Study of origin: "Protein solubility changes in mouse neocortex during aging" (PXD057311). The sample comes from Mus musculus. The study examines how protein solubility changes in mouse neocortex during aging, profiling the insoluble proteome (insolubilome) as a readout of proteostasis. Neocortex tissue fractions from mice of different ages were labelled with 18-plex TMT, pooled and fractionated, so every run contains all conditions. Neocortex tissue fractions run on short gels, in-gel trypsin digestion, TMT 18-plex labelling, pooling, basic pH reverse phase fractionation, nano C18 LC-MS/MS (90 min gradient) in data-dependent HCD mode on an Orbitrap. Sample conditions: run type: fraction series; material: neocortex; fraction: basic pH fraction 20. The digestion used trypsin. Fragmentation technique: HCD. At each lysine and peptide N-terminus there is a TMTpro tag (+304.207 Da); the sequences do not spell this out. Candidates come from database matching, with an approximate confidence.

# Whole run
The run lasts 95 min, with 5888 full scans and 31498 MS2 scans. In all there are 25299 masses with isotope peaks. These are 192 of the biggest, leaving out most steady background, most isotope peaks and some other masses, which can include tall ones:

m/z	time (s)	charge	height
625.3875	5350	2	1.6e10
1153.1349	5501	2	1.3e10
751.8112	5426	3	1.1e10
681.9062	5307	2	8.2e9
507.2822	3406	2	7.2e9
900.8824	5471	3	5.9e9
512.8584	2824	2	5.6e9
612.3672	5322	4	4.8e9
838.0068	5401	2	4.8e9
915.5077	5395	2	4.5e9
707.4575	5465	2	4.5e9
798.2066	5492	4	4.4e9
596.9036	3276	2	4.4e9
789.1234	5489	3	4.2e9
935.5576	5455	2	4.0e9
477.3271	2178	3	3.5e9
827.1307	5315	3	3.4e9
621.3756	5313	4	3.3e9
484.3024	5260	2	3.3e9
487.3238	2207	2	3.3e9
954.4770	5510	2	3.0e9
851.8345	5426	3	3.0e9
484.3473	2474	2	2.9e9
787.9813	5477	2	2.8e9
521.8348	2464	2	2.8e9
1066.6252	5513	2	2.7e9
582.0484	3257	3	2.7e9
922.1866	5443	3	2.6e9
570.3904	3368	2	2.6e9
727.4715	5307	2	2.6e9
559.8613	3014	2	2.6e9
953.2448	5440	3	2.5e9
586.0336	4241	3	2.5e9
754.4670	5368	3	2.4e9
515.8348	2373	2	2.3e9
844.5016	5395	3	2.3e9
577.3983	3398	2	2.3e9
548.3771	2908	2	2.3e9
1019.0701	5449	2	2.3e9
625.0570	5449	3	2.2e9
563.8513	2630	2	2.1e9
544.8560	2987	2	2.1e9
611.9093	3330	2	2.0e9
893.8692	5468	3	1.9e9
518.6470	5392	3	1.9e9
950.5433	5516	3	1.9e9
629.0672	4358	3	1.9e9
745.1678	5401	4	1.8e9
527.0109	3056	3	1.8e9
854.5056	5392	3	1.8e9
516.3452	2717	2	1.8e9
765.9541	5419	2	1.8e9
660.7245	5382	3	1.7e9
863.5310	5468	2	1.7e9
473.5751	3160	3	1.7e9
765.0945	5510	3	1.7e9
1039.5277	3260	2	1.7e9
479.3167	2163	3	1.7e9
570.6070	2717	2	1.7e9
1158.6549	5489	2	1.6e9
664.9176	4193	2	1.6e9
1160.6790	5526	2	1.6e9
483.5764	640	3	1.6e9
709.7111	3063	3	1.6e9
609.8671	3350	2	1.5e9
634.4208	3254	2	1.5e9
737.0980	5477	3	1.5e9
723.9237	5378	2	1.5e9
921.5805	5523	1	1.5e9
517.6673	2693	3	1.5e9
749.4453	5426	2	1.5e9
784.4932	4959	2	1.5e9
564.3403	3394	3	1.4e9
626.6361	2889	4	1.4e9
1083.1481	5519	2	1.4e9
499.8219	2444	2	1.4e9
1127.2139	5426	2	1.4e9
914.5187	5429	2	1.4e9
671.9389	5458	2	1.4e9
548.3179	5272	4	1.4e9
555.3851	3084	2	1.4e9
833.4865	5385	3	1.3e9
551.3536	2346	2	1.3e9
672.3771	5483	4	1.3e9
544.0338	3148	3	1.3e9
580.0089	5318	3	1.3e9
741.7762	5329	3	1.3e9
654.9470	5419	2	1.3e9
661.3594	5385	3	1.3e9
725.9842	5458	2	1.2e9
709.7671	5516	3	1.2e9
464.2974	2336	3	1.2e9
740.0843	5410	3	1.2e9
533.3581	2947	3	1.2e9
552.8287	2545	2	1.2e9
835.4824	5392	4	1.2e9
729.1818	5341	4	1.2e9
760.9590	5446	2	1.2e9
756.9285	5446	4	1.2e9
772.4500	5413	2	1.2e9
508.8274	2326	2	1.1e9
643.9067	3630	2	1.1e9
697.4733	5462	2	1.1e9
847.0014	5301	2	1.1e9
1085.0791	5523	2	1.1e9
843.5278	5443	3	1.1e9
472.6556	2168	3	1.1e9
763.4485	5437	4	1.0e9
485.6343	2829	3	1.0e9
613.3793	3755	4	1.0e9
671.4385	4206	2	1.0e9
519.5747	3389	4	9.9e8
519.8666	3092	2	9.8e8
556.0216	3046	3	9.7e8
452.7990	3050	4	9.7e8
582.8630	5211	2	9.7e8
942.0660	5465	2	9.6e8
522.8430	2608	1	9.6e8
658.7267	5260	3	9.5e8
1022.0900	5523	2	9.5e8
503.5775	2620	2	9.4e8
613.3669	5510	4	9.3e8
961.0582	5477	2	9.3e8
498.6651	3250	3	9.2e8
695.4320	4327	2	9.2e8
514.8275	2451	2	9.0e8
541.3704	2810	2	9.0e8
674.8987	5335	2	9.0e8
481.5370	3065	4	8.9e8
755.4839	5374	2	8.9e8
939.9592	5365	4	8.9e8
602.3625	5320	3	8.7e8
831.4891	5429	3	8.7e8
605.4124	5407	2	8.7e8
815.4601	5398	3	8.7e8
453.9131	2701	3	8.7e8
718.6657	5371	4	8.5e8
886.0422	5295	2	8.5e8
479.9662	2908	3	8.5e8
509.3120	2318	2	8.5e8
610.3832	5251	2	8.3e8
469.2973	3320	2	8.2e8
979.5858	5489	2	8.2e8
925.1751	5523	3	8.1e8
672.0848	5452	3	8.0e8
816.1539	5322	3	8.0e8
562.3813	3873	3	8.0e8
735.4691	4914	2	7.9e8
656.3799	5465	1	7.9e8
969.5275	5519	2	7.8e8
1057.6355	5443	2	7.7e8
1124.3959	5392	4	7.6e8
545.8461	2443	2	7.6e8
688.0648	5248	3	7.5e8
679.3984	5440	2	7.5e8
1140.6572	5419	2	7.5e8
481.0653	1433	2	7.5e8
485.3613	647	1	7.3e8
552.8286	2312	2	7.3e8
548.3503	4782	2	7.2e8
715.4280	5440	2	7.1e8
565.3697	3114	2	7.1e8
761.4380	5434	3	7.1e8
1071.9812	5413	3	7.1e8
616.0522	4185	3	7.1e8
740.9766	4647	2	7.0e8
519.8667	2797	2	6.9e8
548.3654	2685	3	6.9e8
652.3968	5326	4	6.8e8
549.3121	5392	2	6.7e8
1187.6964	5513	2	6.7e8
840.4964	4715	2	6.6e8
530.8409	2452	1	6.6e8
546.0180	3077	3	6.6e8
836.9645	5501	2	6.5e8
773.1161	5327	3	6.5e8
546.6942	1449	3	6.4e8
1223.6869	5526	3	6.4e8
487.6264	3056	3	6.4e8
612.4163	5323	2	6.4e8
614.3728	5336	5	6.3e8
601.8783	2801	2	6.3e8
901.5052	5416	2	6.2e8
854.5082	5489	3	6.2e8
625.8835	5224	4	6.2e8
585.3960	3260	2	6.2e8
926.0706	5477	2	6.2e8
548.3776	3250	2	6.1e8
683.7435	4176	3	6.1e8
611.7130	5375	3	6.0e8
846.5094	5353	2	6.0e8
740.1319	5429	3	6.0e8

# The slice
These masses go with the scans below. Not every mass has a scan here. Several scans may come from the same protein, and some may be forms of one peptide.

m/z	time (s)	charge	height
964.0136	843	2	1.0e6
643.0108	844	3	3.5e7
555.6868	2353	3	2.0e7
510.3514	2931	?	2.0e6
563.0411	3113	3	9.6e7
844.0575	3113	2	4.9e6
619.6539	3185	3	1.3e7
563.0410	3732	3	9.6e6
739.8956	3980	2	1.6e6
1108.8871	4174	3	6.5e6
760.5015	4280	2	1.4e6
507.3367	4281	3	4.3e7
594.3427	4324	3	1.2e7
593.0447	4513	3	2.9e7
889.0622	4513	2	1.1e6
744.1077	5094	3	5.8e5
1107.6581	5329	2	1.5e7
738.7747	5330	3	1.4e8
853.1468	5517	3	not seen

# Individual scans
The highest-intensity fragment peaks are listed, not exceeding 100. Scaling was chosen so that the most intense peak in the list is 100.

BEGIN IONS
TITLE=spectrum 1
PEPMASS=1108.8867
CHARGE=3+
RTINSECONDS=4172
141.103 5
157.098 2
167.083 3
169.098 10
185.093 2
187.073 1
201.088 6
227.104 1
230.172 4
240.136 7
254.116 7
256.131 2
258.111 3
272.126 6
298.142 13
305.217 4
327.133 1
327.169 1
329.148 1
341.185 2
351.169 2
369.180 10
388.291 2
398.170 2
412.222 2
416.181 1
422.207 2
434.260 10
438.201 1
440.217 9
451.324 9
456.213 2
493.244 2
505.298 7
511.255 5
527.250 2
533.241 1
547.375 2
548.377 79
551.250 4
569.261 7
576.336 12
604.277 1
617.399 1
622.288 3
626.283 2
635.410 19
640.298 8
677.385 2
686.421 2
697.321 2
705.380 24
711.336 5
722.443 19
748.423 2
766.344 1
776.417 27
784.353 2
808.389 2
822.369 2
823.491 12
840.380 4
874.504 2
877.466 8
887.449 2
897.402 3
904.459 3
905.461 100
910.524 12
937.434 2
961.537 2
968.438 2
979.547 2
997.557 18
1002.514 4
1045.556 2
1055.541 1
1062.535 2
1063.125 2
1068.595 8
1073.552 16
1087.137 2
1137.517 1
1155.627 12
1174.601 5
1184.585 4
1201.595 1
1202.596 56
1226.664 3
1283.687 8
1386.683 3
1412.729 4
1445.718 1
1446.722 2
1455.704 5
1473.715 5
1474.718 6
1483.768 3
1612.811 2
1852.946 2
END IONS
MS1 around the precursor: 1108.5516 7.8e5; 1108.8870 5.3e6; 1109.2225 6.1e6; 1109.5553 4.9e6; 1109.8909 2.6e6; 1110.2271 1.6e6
Best match: EAAEAEPAEPSSPAAEAEGASASSTSSPK
Estimated confidence: firm
Protein: Myristoylated alanine-rich C-kinase substrate (Marcks, P26645)
Annotated peaks: [(905.461, "b6"), (548.377, "y2"), (1202.596, "b9"), (776.417, "b5"), (705.380, "b4"), (635.410, "y3"), (722.443, "y4"), (997.557, "y7"), (1073.552, "b8"), (298.142, "internal-AEP"), (1155.627, "y9"), (576.336, "b3"), (823.491, "y5"), (910.524, "y6"), (369.180, "internal-AEPA"), (169.098, "internal-PA"), (434.260, "b1"), (451.324, "y1"), (440.217, "internal-PSSPA"), (877.466, "a6"), (1283.687, "y11"), (1068.595, "y8"), (254.116, "internal-AAE-H2O"), (505.298, "b2"), (240.136, "internal-PAA"), (569.261, "internal-PAEPSS"), (272.126, "internal-AAE"), (201.088, "internal-AE"), (1474.718, "b12 13C"), (1174.601, "a9"), (1473.715, "b12"), (141.103, "internal-PA-CO"), (1455.704, "b12-H2O"), (511.255, "internal-PSSPAA"), (305.217, "cleaved tag"), (1002.514, "b7"), (1412.729, "y12"), (1184.585, "b9-H2O"), (1483.768, "y13"), (1386.683, "b11"), (258.111, "internal-AEG"), (1226.664, "y10"), (167.083, "internal-PS-H2O"), (887.449, "b6-H2O"), (677.385, "a4"), (185.093, "internal-PS"), (1045.556, "a8"), (748.423, "a5"), (979.547, "y7-H2O"), (157.098, "internal-PS-CO"), (256.131, "internal-SPA"), (1446.722, "a12 13C"), (1612.811, "y14"), (327.169, "internal-SPAA"), (329.148, "internal-AEGA"), (187.073, "internal-EG"), (617.399, "y3-H2O"), (1445.718, "a12"), (1201.595, "y23-H2O(2+)"), (227.104, "internal-EP"), (1055.541, "b8-H2O")]

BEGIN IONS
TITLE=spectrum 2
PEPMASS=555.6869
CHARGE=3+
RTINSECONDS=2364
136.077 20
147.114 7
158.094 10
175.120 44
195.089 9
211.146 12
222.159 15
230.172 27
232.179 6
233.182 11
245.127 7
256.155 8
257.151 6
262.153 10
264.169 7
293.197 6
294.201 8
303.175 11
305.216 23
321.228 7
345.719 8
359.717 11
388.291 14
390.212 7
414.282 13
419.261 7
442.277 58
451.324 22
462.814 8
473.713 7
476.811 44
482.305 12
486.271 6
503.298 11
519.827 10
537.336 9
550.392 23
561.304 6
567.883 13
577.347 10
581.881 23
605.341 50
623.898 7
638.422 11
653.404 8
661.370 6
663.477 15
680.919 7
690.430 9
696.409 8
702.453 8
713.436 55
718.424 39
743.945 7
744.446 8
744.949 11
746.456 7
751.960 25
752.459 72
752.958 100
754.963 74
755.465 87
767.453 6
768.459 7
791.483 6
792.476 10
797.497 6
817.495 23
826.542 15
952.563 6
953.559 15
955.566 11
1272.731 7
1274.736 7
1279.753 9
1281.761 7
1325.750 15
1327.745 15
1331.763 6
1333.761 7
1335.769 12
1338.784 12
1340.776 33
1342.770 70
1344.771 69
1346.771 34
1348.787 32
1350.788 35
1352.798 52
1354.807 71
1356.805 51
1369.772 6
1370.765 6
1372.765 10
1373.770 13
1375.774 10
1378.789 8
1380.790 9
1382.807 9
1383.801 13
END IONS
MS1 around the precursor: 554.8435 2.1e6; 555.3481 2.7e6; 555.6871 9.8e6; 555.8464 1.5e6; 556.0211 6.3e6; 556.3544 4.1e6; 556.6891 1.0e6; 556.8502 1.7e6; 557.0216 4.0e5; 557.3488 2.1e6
Best match: NTKPLLQSR
Estimated confidence: good
Protein: AP-3 complex subunit beta-2 (Ap3b2, Q9JME5) (or a close relative)
Annotated peaks: [(713.436, "y6"), (175.120, "y1"), (476.811, "b3(2+)"), (305.216, "cleaved tag"), (581.881, "b5(2+)"), (503.298, "y4"), (638.422, "b6(2+)"), (262.153, "y2"), (158.094, "y1-NH3"), (702.453, "b7(2+)"), (696.409, "y6-NH3"), (390.212, "y3"), (623.898, "y8(2+)"), (419.261, "b1"), (245.127, "y2-NH3"), (486.271, "y4-NH3")]

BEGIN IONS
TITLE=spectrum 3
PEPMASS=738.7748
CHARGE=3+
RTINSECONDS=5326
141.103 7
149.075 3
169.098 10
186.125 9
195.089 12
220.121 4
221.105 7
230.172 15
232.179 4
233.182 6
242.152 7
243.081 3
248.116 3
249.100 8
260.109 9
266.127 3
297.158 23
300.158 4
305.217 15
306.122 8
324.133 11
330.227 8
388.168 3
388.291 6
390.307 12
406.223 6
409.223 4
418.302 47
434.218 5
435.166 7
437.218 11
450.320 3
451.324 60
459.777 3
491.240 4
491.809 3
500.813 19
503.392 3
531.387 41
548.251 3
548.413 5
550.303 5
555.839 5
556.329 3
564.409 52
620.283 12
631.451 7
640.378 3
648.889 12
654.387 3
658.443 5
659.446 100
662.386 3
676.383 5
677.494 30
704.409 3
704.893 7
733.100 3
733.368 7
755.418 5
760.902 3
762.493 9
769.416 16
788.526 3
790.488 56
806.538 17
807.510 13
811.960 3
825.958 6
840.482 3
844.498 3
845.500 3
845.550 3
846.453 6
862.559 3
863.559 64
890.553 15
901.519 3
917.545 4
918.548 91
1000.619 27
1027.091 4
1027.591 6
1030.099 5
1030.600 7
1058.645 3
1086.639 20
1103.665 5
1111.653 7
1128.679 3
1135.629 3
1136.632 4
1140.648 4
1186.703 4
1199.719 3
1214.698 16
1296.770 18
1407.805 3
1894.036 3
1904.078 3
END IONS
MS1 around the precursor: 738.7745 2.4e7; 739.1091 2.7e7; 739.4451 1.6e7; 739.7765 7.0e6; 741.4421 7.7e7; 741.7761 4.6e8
Best match: LLQMQPAQHGEIIK
Estimated confidence: firm
Protein: AP-3 complex subunit beta-2 (Ap3b2, Q9JME5)
Annotated peaks: [(659.446, "b3"), (918.548, "b5"), (863.559, "y5"), (451.324, "y1"), (790.488, "b4"), (564.409, "y2"), (418.302, "b1"), (531.387, "b2"), (677.494, "y3"), (1000.619, "y6"), (297.158, "internal-QPA"), (1086.639, "b7"), (500.813, "y6(2+)"), (1296.770, "y9"), (806.538, "y4"), (1214.698, "b8"), (769.416, "b11(2+)"), (305.217, "cleaved tag"), (890.553, "a5"), (390.307, "a1"), (648.889, "y9(2+)"), (195.089, "internal-HG"), (620.283, "internal-PAQHGE"), (437.218, "internal-HGEI"), (324.133, "internal-HGE"), (169.098, "internal-PA"), (762.493, "a4"), (260.109, "internal-QM"), (306.122, "internal-HGE-H2O"), (631.451, "a3"), (704.893, "b10(2+)"), (242.152, "internal-LQ"), (1111.653, "y7-NH3"), (141.103, "internal-PA-CO"), (825.958, "b12(2+)"), (434.218, "internal-PAQH"), (676.383, "b9(2+)"), (555.839, "y7-H2O(2+)"), (1186.703, "a8"), (491.240, "internal-PAQHG"), (300.158, "internal-GEI"), (1128.679, "y7"), (1199.719, "y8"), (788.526, "y4-H2O"), (388.168, "internal-QMQ"), (845.550, "y5-H2O"), (556.329, "y7-NH3(2+)"), (491.809, "y6-H2O(2+)"), (760.902, "b11-NH3(2+)"), (266.127, "internal-QH"), (704.409, "y10-NH3(2+)"), (733.100, "precursor-NH3(3+)"), (503.392, "a2"), (901.519, "b5-NH3"), (640.378, "y9-NH3(2+)"), (1058.645, "a7"), (1407.805, "y10-NH3")]

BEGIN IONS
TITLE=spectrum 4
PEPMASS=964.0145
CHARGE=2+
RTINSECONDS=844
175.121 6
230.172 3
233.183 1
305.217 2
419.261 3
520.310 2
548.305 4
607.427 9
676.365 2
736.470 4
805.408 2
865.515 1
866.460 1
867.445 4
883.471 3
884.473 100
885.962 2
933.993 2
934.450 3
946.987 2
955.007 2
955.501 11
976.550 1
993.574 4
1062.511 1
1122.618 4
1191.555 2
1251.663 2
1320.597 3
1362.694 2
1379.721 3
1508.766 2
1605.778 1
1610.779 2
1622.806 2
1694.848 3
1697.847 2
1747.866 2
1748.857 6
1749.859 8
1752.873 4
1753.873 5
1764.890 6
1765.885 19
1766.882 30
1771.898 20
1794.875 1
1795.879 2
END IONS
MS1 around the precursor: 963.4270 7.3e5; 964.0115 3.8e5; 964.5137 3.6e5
Best match: NEQEEQEEKR
Estimated confidence: firm
Protein: Phosphatase and actin regulator 1 (Phactr1, Q2M3X8)
Annotated peaks: [(955.501, "precursor-NH3(2+)"), (607.427, "y2"), (175.121, "y1"), (1122.618, "y6"), (736.470, "y3"), (993.574, "y5"), (548.305, "b2"), (1379.721, "y8"), (419.261, "b1"), (934.450, "b5"), (1320.597, "b8"), (1508.766, "y9"), (805.408, "b4"), (1362.694, "y8-NH3"), (1191.555, "b7"), (955.007, "precursor-H2O(2+)"), (1251.663, "y7"), (676.365, "b3"), (305.217, "cleaved tag"), (520.310, "a2"), (1062.511, "b6"), (976.550, "y5-NH3"), (865.515, "y4")]

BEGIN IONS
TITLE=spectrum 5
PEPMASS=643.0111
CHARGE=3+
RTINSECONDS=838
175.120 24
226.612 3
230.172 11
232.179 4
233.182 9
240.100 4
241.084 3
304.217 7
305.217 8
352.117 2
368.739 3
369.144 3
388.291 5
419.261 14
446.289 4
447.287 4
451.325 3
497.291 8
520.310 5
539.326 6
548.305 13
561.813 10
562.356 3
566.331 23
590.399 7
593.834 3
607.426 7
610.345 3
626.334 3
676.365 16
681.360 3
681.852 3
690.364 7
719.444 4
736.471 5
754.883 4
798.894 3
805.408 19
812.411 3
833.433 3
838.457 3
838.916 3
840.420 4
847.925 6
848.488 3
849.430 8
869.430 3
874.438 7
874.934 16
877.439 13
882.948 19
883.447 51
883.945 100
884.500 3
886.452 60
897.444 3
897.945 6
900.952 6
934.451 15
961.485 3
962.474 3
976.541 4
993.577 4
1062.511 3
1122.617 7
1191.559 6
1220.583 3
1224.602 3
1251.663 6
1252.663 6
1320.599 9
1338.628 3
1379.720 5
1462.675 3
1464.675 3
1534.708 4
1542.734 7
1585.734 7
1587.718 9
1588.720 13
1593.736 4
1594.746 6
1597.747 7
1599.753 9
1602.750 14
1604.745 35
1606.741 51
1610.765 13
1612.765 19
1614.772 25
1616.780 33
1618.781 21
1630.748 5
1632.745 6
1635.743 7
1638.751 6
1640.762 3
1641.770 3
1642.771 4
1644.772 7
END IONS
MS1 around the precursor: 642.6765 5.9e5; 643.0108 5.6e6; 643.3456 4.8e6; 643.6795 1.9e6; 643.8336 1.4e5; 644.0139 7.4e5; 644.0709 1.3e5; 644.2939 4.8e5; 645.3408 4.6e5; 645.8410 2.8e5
The same neutral mass as scan 4, at another charge and at about the same time. The peaks in common include scan 4's b8, y1, y2, y3, y5, y6, y7 and y8.
Best match: NEQEEQEEKR
Estimated confidence: firm
Protein: Phosphatase and actin regulator 1 (Phactr1, Q2M3X8)
Annotated peaks: [(175.120, "y1"), (805.408, "b4"), (676.365, "b3"), (934.451, "b5"), (419.261, "b1"), (548.305, "b2"), (561.813, "y6(2+)"), (1320.599, "b8"), (497.291, "y5(2+)"), (305.217, "cleaved tag"), (304.217, "y2(2+)"), (690.364, "y8(2+)"), (607.426, "y2"), (1122.617, "y6"), (590.399, "y2-NH3"), (1252.663, "y7 13C"), (1191.559, "b7"), (1251.663, "y7"), (520.310, "a2"), (736.471, "y3"), (1379.720, "y8"), (976.541, "y5-NH3"), (993.577, "y5"), (719.444, "y3-NH3"), (754.883, "y9(2+)"), (368.739, "y3(2+)"), (848.488, "y4-NH3"), (626.334, "y7(2+)"), (681.852, "y8-NH3(2+)"), (1062.511, "b6"), (681.360, "y8-H2O(2+)")]

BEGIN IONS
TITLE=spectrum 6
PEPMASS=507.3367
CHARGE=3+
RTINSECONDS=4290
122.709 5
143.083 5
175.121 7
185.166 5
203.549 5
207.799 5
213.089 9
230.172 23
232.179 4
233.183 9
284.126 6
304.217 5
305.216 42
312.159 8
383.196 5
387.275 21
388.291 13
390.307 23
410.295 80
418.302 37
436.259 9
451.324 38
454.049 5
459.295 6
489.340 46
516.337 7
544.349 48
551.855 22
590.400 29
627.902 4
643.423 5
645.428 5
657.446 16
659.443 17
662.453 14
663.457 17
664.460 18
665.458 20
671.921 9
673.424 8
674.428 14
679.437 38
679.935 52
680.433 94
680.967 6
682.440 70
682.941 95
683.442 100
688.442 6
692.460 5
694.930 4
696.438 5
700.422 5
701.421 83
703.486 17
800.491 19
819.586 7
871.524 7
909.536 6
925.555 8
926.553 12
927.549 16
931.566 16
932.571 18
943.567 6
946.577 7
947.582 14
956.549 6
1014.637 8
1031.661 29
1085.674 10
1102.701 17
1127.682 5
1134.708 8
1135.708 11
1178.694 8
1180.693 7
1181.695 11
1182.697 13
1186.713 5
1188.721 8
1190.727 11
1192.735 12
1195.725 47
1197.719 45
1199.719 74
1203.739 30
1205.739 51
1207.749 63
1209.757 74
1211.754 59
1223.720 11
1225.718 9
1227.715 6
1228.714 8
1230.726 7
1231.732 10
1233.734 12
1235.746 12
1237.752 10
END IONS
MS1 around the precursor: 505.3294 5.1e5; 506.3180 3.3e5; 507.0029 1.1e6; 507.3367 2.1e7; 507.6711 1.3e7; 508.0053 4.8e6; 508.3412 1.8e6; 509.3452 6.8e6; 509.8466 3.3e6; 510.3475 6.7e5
Best match: IAPDVLRK
Estimated confidence: firm
Protein: AP-3 complex subunit beta-2 (Ap3b2, Q9JME5) (or a close relative)
Annotated peaks: [(701.421, "b4"), (410.295, "y4(2+)"), (489.340, "b2"), (305.216, "cleaved tag"), (451.324, "y1"), (418.302, "b1"), (1031.661, "y6"), (590.400, "y2-NH3"), (390.307, "a1"), (551.855, "y7(2+)"), (800.491, "b5"), (703.486, "y3-NH3"), (1102.701, "y7"), (1085.674, "y7-NH3"), (1014.637, "y6-NH3"), (312.159, "internal-PDV"), (673.424, "a4"), (516.337, "y6(2+)"), (819.586, "y4"), (459.295, "y5-NH3(2+)"), (284.126, "internal-APD"), (304.217, "y2(2+)"), (383.196, "internal-APDV")]

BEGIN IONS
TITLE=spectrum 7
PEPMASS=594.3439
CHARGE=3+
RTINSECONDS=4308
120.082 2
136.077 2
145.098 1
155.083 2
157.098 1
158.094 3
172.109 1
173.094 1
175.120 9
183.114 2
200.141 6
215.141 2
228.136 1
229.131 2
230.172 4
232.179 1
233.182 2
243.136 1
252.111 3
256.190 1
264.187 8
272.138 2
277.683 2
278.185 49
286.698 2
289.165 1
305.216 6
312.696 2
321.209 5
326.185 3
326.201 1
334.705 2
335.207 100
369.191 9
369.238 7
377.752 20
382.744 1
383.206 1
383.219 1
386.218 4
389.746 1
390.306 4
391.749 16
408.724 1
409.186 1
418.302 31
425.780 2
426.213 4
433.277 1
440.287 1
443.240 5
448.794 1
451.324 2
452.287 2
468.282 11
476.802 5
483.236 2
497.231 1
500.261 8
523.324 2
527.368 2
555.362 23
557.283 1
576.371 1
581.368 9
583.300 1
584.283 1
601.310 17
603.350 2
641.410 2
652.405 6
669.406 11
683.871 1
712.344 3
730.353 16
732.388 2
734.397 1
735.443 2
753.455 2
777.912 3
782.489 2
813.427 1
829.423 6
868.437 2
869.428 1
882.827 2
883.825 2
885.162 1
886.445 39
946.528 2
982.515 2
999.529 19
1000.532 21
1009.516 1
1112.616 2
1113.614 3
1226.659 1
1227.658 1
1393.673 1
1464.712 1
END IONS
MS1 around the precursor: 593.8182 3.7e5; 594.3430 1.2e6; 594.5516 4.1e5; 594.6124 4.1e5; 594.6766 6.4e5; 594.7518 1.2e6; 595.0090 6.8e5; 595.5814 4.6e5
Best match: LHNILGVETGGPGGR
Estimated confidence: firm
Protein: Dual specificity tyrosine-phosphorylation-regulated kinase 1A (Dyrk1a, Q61214)
Annotated peaks: [(335.207, "b3(2+)"), (278.185, "b2(2+)"), (886.445, "y10"), (418.302, "b1"), (555.362, "b2"), (1000.532, "y11 13C"), (999.529, "y11"), (601.310, "y7"), (730.353, "y8"), (391.749, "b4(2+)"), (669.406, "b3"), (369.191, "y4-NH3"), (175.120, "y1"), (500.261, "y6"), (829.423, "y9"), (305.216, "cleaved tag"), (200.141, "internal-NI-CO"), (476.802, "b6(2+)"), (443.240, "y5"), (390.306, "a1"), (426.213, "y5-NH3"), (386.218, "y4"), (712.344, "y8-H2O"), (1113.614, "y12 13C"), (252.111, "internal-HN"), (158.094, "y1-NH3"), (1112.616, "y12"), (527.368, "a2"), (483.236, "y6-NH3"), (868.437, "y10-H2O"), (641.410, "a3"), (782.489, "b4"), (272.138, "y3-NH3"), (155.083, "internal-GP"), (1227.658, "y13 13C"), (584.283, "y7-NH3"), (157.098, "internal-GV"), (289.165, "y3"), (1226.659, "y13"), (382.744, "b4-H2O(2+)"), (326.201, "b3-H2O(2+)"), (228.136, "internal-NI"), (583.300, "y7-H2O")]

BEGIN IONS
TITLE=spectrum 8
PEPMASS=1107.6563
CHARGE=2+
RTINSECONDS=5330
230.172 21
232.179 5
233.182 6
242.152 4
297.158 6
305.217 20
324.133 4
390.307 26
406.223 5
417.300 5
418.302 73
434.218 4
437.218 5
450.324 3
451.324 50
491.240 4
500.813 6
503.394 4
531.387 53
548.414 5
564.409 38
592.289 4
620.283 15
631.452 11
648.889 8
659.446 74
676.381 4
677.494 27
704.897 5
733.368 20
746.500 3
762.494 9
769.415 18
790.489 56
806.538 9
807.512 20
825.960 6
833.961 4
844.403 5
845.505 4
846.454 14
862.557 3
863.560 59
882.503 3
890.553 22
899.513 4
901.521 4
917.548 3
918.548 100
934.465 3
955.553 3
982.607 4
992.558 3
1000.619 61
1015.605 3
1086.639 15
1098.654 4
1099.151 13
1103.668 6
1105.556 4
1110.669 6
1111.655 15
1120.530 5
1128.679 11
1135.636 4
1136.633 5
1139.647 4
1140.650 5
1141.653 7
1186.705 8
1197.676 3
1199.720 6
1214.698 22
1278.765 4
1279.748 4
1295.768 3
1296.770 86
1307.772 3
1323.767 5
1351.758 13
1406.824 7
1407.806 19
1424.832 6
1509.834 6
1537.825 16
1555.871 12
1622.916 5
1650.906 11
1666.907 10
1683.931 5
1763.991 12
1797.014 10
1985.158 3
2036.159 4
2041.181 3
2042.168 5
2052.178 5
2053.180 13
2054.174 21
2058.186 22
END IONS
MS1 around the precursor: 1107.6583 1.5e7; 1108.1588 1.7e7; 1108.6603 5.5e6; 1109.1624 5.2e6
The same neutral mass as scan 3, in a different charge state and at about the same time. Recurring here: that scan's y3, y4, y5, y6, y7, y8, y9 and y9(2+).
Best match: LLQMQPAQHGEIIK
Estimated confidence: firm
Protein: AP-3 complex subunit beta-2 (Ap3b2, Q9JME5)
Annotated peaks: [(918.548, "b5"), (1296.770, "y9"), (659.446, "b3"), (418.302, "b1"), (1000.619, "y6"), (863.560, "y5"), (790.489, "b4"), (531.387, "b2"), (451.324, "y1"), (564.409, "y2"), (677.494, "y3"), (390.307, "a1"), (1214.698, "b8"), (890.553, "a5"), (305.217, "cleaved tag"), (1407.806, "y10-NH3"), (769.415, "b11(2+)"), (1537.825, "b11"), (1111.655, "y7-NH3"), (1086.639, "b7"), (620.283, "internal-PAQHGE"), (1099.151, "precursor-NH3(2+)"), (1351.758, "b9"), (1555.871, "y11"), (1763.991, "b13"), (1650.906, "b12"), (631.452, "a3"), (1128.679, "y7"), (1666.907, "y12-NH3"), (1797.014, "y13"), (762.494, "a4"), (806.538, "y4"), (648.889, "y9(2+)"), (1186.705, "a8"), (1406.824, "y10-H2O"), (1110.669, "y7-H2O"), (297.158, "internal-QPA"), (1199.720, "y8"), (1509.834, "a11"), (825.960, "b12(2+)"), (1424.832, "y10"), (704.897, "b10(2+)"), (1622.916, "a12"), (1323.767, "a9"), (437.218, "internal-HGEI"), (1683.931, "y12"), (1279.748, "y9-NH3"), (1278.765, "y9-H2O"), (324.133, "internal-HGE"), (833.961, "y12-NH3(2+)"), (982.607, "y6-H2O"), (676.381, "b9(2+)"), (434.218, "internal-PAQH"), (242.152, "internal-LQ"), (491.240, "internal-PAQHG"), (901.521, "b5-NH3"), (1098.654, "precursor-H2O(2+)"), (503.394, "a2"), (1197.676, "b8-NH3"), (882.503, "b13(2+)"), (1015.605, "b6")]

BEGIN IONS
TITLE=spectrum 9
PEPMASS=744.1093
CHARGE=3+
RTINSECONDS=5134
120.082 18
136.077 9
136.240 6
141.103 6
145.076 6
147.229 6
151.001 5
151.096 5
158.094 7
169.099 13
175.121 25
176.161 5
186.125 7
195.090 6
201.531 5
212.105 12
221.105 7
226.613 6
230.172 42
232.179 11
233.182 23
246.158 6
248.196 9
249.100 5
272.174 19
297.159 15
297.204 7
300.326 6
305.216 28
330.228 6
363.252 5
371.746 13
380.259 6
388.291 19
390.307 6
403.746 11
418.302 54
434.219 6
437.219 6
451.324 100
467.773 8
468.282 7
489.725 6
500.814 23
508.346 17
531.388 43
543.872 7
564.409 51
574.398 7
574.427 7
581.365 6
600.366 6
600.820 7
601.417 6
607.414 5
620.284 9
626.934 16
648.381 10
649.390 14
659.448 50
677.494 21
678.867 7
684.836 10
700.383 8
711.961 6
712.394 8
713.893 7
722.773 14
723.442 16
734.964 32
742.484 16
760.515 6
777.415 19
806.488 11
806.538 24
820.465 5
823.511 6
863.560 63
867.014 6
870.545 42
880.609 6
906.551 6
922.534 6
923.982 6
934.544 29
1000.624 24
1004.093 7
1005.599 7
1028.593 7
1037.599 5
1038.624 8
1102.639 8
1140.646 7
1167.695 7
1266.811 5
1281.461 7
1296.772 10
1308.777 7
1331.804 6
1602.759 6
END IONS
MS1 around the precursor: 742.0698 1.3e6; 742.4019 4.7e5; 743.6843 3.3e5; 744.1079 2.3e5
Compared with scan 3, this peptide measures about 16.00 Da heavier. Shared peaks include that scan's y1, y2, y3, y4, y5, y6, y6(2+) and y9. Shifted by that mass, divided by the ion's charge: that scan's b4 to 806.488, b5 to 934.544, b7 to 1102.639, b11(2+) to 777.415.
Best match: LLQM(ox)QPAQHGEIIK
Estimated confidence: firm
Protein: AP-3 complex subunit beta-2 (Ap3b2, Q9JME5)
Annotated peaks: [(451.324, "y1"), (863.560, "y5"), (418.302, "b1"), (564.409, "y2"), (659.448, "b3"), (531.388, "b2"), (870.545, "b5-CH4SO"), (934.544, "b5"), (305.216, "cleaved tag"), (806.538, "y4"), (1000.624, "y6"), (500.814, "y6(2+)"), (677.494, "y3"), (777.415, "b11(2+)"), (742.484, "b4-CH4SO"), (297.159, "internal-QPA"), (722.773, "precursor-CH4SO(3+)"), (806.488, "b4"), (1296.772, "y9"), (620.284, "internal-PAQHGE"), (1102.639, "b7"), (906.551, "a5"), (434.219, "internal-PAQH"), (390.307, "a1"), (600.366, "y8(2+)"), (437.219, "internal-HGEI")]

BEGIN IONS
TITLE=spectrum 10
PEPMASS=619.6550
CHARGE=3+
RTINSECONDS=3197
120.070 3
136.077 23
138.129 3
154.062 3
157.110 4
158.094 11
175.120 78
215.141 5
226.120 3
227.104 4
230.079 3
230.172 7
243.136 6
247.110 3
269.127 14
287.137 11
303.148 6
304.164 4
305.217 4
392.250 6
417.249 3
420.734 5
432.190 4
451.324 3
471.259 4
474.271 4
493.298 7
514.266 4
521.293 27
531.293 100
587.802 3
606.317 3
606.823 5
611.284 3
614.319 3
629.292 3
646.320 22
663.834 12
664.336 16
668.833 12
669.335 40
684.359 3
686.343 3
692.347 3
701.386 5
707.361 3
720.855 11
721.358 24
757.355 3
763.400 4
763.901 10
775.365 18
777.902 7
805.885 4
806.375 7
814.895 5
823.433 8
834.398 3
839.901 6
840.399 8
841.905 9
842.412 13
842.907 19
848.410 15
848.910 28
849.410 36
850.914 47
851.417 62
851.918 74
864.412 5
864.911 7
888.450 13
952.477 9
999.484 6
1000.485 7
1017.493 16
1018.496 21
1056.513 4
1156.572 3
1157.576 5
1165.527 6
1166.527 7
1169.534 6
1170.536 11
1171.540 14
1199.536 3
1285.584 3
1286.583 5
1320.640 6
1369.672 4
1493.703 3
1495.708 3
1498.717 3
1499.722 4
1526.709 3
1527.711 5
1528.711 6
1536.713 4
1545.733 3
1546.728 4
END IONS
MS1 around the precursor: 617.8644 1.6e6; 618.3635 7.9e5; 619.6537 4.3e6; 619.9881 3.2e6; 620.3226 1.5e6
Best match: SEYRELEDGGLER
Estimated confidence: firm
Protein: Epoxide hydrolase 1 (Ephx1, Q9D379)
Annotated peaks: [(531.293, "y5"), (175.120, "y1"), (521.293, "b2"), (136.077, "immonium Y"), (646.320, "y6"), (775.365, "y7"), (1017.493, "y9"), (664.336, "b8(2+) 13C"), (888.450, "y8"), (668.833, "y11(2+)"), (663.834, "b8(2+)"), (720.855, "b10(2+)"), (158.094, "y1-NH3"), (287.137, "y2-NH3"), (952.477, "b5-NH3"), (823.433, "b4-NH3"), (493.298, "a2"), (1000.485, "y9-H2O 13C"), (999.484, "y9-H2O"), (392.250, "b1"), (420.734, "b4(2+)"), (304.164, "y2"), (157.110, "y1-H2O"), (474.271, "y4"), (305.217, "cleaved tag"), (514.266, "y5-NH3"), (684.359, "b3"), (230.079, "internal-DGG"), (757.355, "y7-H2O"), (606.317, "b7(2+)"), (417.249, "y3"), (1156.572, "y10-NH3"), (692.347, "b9(2+)"), (629.292, "y6-NH3")]

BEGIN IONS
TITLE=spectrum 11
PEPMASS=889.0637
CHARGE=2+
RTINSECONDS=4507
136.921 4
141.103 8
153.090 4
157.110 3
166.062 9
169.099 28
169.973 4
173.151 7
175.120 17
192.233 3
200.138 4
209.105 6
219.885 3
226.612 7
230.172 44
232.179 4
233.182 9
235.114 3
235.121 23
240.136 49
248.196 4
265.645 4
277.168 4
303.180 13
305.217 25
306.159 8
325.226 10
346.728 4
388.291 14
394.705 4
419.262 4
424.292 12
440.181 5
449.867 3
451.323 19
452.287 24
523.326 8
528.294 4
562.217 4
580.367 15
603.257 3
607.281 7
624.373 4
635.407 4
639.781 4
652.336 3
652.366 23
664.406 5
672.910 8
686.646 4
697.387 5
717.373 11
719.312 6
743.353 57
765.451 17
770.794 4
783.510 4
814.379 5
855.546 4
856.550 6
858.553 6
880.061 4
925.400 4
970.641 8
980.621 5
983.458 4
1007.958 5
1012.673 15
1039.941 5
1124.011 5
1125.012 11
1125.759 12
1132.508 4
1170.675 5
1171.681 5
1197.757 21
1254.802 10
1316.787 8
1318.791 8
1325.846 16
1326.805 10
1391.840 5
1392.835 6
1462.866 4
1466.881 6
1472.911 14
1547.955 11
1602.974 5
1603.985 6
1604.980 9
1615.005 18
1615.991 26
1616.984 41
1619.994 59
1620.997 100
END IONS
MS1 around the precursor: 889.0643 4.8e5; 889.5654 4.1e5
Best match: FAELKEK
Estimated confidence: firm
Protein: Elongation factor 1-alpha 1 (Eef1a1, P10126) (or a close relative)
Annotated peaks: [(305.217, "cleaved tag"), (452.287, "b1"), (652.366, "b3"), (1197.757, "b5"), (451.323, "y1"), (765.451, "b4"), (1325.846, "y6"), (1012.673, "y3"), (580.367, "y2"), (424.292, "a1"), (1125.759, "y4"), (1254.802, "y5"), (1326.805, "b6"), (523.326, "b2"), (880.061, "precursor-H2O(2+)"), (624.373, "a3")]

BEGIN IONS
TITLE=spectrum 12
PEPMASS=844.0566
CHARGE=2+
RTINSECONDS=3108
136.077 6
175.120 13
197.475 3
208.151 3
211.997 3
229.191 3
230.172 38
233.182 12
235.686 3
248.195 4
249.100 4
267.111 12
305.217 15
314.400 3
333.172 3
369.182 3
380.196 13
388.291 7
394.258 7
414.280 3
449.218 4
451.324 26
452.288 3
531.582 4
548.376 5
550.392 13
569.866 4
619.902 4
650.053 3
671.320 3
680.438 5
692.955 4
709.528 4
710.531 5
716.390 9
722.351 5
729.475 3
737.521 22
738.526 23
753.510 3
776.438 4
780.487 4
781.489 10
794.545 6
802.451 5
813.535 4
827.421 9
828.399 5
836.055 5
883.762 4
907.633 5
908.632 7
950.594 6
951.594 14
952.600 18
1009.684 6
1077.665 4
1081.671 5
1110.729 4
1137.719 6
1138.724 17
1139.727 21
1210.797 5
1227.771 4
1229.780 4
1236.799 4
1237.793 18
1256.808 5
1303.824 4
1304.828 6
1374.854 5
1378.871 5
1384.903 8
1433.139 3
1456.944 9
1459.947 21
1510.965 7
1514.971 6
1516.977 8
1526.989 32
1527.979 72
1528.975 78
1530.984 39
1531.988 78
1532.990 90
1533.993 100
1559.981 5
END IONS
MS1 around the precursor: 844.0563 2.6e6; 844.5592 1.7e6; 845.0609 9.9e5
Best match: KGLTEVK
Estimated confidence: good
Protein: Acetyl-CoA acetyltransferase, cytosolic (Acat2, Q8CAY6)
Annotated peaks: [(451.324, "y1"), (737.521, "b1"), (305.217, "cleaved tag"), (550.392, "y2"), (950.594, "y6"), (794.545, "b2"), (1137.719, "b5"), (907.633, "b3"), (780.487, "y4"), (1236.799, "b6"), (709.528, "a1")]

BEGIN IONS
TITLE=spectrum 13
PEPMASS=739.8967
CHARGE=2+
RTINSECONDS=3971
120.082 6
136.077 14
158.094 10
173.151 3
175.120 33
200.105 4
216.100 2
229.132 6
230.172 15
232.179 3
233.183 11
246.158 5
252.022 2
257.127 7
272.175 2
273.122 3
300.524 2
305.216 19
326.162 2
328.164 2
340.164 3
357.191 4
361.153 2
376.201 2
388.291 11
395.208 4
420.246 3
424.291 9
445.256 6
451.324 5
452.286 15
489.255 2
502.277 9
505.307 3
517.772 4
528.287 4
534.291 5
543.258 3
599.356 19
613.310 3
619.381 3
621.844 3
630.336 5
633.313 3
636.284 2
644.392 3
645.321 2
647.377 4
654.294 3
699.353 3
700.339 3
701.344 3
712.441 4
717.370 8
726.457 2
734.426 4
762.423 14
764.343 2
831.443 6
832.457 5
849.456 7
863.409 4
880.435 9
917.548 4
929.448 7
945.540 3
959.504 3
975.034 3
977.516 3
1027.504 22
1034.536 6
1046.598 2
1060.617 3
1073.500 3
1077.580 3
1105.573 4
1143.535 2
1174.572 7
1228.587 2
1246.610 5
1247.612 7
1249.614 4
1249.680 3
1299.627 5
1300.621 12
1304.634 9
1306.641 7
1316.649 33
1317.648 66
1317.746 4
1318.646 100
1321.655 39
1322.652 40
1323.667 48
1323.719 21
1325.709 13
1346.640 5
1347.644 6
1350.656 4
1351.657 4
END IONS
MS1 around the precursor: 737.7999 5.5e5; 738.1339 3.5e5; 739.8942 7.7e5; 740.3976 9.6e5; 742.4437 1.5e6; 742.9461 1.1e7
Best match: FFYSQGAQAR
Estimated confidence: firm
Protein: Phosphatase and actin regulator 1 (Phactr1, Q2M3X8)
Annotated peaks: [(175.120, "y1"), (1027.504, "y9"), (599.356, "b2"), (305.216, "cleaved tag"), (452.286, "b1"), (762.423, "b3"), (136.077, "immonium Y"), (158.094, "y1-NH3"), (424.291, "a1"), (502.277, "y5"), (880.435, "y8"), (717.370, "y7"), (257.127, "internal-QGA"), (849.456, "b4"), (229.132, "y2-NH3"), (120.082, "immonium F"), (445.256, "y4"), (831.443, "b4-H2O"), (1034.536, "b6"), (246.158, "y2"), (630.336, "y6"), (357.191, "y3-NH3"), (734.426, "a3"), (863.409, "y8-NH3"), (1105.573, "b7"), (977.516, "b5"), (1077.580, "a7"), (613.310, "y6-NH3"), (959.504, "b5-H2O"), (699.353, "y7-H2O"), (700.339, "y7-NH3"), (273.122, "internal-SQG"), (328.164, "internal-GAQA")]

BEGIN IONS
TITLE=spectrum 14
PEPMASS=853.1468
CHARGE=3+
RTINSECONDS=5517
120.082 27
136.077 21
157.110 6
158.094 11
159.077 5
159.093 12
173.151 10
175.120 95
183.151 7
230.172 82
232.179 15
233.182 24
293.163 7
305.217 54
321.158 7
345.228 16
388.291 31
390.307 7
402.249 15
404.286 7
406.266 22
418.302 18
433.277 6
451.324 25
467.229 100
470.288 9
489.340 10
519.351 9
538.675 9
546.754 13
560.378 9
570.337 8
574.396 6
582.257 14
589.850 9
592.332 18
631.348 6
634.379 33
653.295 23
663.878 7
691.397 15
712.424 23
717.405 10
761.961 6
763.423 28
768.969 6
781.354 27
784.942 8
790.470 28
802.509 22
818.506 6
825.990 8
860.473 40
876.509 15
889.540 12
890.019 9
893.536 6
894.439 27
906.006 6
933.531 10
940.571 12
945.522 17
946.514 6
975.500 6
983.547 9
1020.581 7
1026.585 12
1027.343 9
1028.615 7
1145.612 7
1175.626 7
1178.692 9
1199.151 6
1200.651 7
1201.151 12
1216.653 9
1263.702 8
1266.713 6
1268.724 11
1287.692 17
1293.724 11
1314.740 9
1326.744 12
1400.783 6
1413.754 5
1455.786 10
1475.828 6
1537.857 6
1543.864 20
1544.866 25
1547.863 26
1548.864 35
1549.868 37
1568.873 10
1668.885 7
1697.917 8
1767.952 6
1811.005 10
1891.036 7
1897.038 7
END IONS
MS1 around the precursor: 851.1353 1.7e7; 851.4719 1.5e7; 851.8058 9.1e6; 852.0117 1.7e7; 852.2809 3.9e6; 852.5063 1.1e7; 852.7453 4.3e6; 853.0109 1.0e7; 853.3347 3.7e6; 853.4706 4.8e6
Best match: TADVVVMMLDATKGDVQR
Estimated confidence: firm
Protein: Developmentally-regulated GTP-binding protein 2 (Drg2, Q9QXB9)
Annotated peaks: [(175.120, "y1"), (305.217, "cleaved tag"), (790.470, "b5"), (406.266, "b1"), (592.332, "b3"), (691.397, "b4"), (402.249, "y3"), (889.540, "b6"), (158.094, "y1-NH3"), (1293.724, "y9"), (1178.692, "y8"), (589.850, "y8(2+)"), (983.547, "y15(2+)"), (1668.885, "y12"), (1020.581, "b7"), (1767.952, "y13"), (1537.857, "y11"), (157.110, "y1-H2O")]

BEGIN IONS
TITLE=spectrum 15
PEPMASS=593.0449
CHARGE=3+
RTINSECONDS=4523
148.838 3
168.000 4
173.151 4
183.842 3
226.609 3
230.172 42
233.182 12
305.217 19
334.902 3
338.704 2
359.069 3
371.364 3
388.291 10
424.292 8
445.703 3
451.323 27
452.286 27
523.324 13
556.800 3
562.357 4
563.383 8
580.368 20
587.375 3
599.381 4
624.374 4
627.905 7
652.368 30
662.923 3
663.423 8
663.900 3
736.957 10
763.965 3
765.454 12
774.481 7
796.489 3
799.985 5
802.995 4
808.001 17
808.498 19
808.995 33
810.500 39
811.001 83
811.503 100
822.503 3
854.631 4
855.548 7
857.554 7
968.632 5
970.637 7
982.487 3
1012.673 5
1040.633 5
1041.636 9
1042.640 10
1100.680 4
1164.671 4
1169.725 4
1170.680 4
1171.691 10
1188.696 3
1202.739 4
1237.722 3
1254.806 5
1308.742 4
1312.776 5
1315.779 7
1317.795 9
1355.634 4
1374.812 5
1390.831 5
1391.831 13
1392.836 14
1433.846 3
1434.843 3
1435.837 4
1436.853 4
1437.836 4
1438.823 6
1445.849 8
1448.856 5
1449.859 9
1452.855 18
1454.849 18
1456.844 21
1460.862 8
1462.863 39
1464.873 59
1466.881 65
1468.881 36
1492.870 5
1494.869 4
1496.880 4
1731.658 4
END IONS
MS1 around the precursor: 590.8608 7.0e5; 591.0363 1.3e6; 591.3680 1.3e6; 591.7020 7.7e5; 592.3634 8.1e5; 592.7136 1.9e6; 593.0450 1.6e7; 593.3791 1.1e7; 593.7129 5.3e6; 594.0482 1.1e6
Same neutral mass as scan 11, at another charge and at about the same time. Recurring here: scan 11's b1, b2, b3, b4, y1, y2, y3 and y5.
Best match: FAELKEK
Estimated confidence: firm
Protein: Elongation factor 1-alpha 1 (Eef1a1, P10126) (or a close relative)
Annotated peaks: [(652.368, "b3"), (451.323, "y1"), (452.286, "b1"), (580.368, "y2"), (305.217, "cleaved tag"), (523.324, "b2"), (765.454, "b4"), (424.292, "a1"), (563.383, "y4(2+)"), (663.423, "y6(2+)"), (627.905, "y5(2+)"), (1254.806, "y5"), (1012.673, "y3"), (599.381, "b5(2+)"), (624.374, "a3"), (562.357, "y2-H2O"), (663.900, "b6(2+)")]

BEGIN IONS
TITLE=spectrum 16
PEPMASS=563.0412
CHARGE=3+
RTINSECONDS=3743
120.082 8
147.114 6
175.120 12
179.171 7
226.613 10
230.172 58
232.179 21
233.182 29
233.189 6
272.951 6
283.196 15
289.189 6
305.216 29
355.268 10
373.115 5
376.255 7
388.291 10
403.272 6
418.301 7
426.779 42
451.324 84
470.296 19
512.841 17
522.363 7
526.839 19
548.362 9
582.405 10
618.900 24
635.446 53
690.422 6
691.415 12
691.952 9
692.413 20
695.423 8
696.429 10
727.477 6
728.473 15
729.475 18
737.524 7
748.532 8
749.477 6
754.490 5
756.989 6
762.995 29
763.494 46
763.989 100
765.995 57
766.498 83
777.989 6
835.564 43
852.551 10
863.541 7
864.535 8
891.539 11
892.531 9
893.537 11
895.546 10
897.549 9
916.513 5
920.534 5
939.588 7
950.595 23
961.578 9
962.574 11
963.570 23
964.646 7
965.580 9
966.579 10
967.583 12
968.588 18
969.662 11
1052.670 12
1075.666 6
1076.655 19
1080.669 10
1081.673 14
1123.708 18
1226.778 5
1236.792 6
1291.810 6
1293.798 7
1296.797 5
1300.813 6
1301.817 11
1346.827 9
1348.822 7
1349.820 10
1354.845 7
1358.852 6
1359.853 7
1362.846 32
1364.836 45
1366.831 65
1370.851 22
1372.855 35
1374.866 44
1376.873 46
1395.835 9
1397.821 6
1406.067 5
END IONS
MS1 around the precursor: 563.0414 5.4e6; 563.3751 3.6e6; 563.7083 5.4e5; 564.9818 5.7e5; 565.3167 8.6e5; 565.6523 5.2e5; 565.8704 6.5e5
Best match: KDSLAIK
Estimated confidence: firm
Protein: Phosphatase and actin regulator 1 (Phactr1, Q2M3X8)
Annotated peaks: [(451.324, "y1"), (635.446, "y3"), (835.564, "y5"), (426.779, "b2(2+)"), (305.216, "cleaved tag"), (618.900, "b6(2+)"), (950.595, "y6"), (526.839, "b4(2+)"), (470.296, "b3(2+)"), (1123.708, "b5"), (1052.670, "b4"), (852.551, "b2"), (748.532, "y4"), (939.588, "b3"), (737.524, "b1"), (1236.792, "b6")]

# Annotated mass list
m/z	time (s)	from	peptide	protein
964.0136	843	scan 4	NEQEEQEEKR	Phactr1
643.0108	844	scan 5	NEQEEQEEKR	Phactr1
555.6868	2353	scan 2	NTKPLLQSR	Ap3b2 (or a close relative)
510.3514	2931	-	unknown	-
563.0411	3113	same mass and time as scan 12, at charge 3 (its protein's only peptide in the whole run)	KGLTEVK	Acat2 (rests on one peptide)
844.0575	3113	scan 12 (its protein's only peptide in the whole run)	KGLTEVK	Acat2 (rests on one peptide)
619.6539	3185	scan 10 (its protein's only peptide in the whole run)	SEYRELEDGGLER	Ephx1 (rests on one peptide)
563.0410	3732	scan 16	KDSLAIK	Phactr1
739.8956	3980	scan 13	FFYSQGAQAR	Phactr1
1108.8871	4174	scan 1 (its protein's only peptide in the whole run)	EAAEAEPAEPSSPAAEAEGASASSTSSPK	Marcks (rests on one peptide)
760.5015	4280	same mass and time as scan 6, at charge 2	IAPDVLRK	Ap3b2 (or a close relative)
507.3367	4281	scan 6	IAPDVLRK	Ap3b2 (or a close relative)
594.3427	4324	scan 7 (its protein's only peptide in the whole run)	LHNILGVETGGPGGR	Dyrk1a (rests on one peptide)
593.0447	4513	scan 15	FAELKEK	Eef1a1 (or a close relative)
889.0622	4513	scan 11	FAELKEK	Eef1a1 (or a close relative)
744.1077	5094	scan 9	LLQM(ox)QPAQHGEIIK	Ap3b2
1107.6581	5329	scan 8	LLQMQPAQHGEIIK	Ap3b2
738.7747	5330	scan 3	LLQMQPAQHGEIIK	Ap3b2
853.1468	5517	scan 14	TADVVVMMLDATKGDVQR	Drg2

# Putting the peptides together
- Scans 2, 3, 6, 8 and 9: 3 peptides of AP-3 complex subunit beta-2 (Ap3b2, Q9JME5). These scans cover residues 308-316, 473-486 and 518-525 of its 1082 residues. 2 of the peptides could also come from a close relative.
- Scans 4, 5, 13 and 16: 3 peptides of Phosphatase and actin regulator 1 (Phactr1, Q2M3X8). These scans cover residues 27-36, 421-427 and 485-494 of its 580 residues.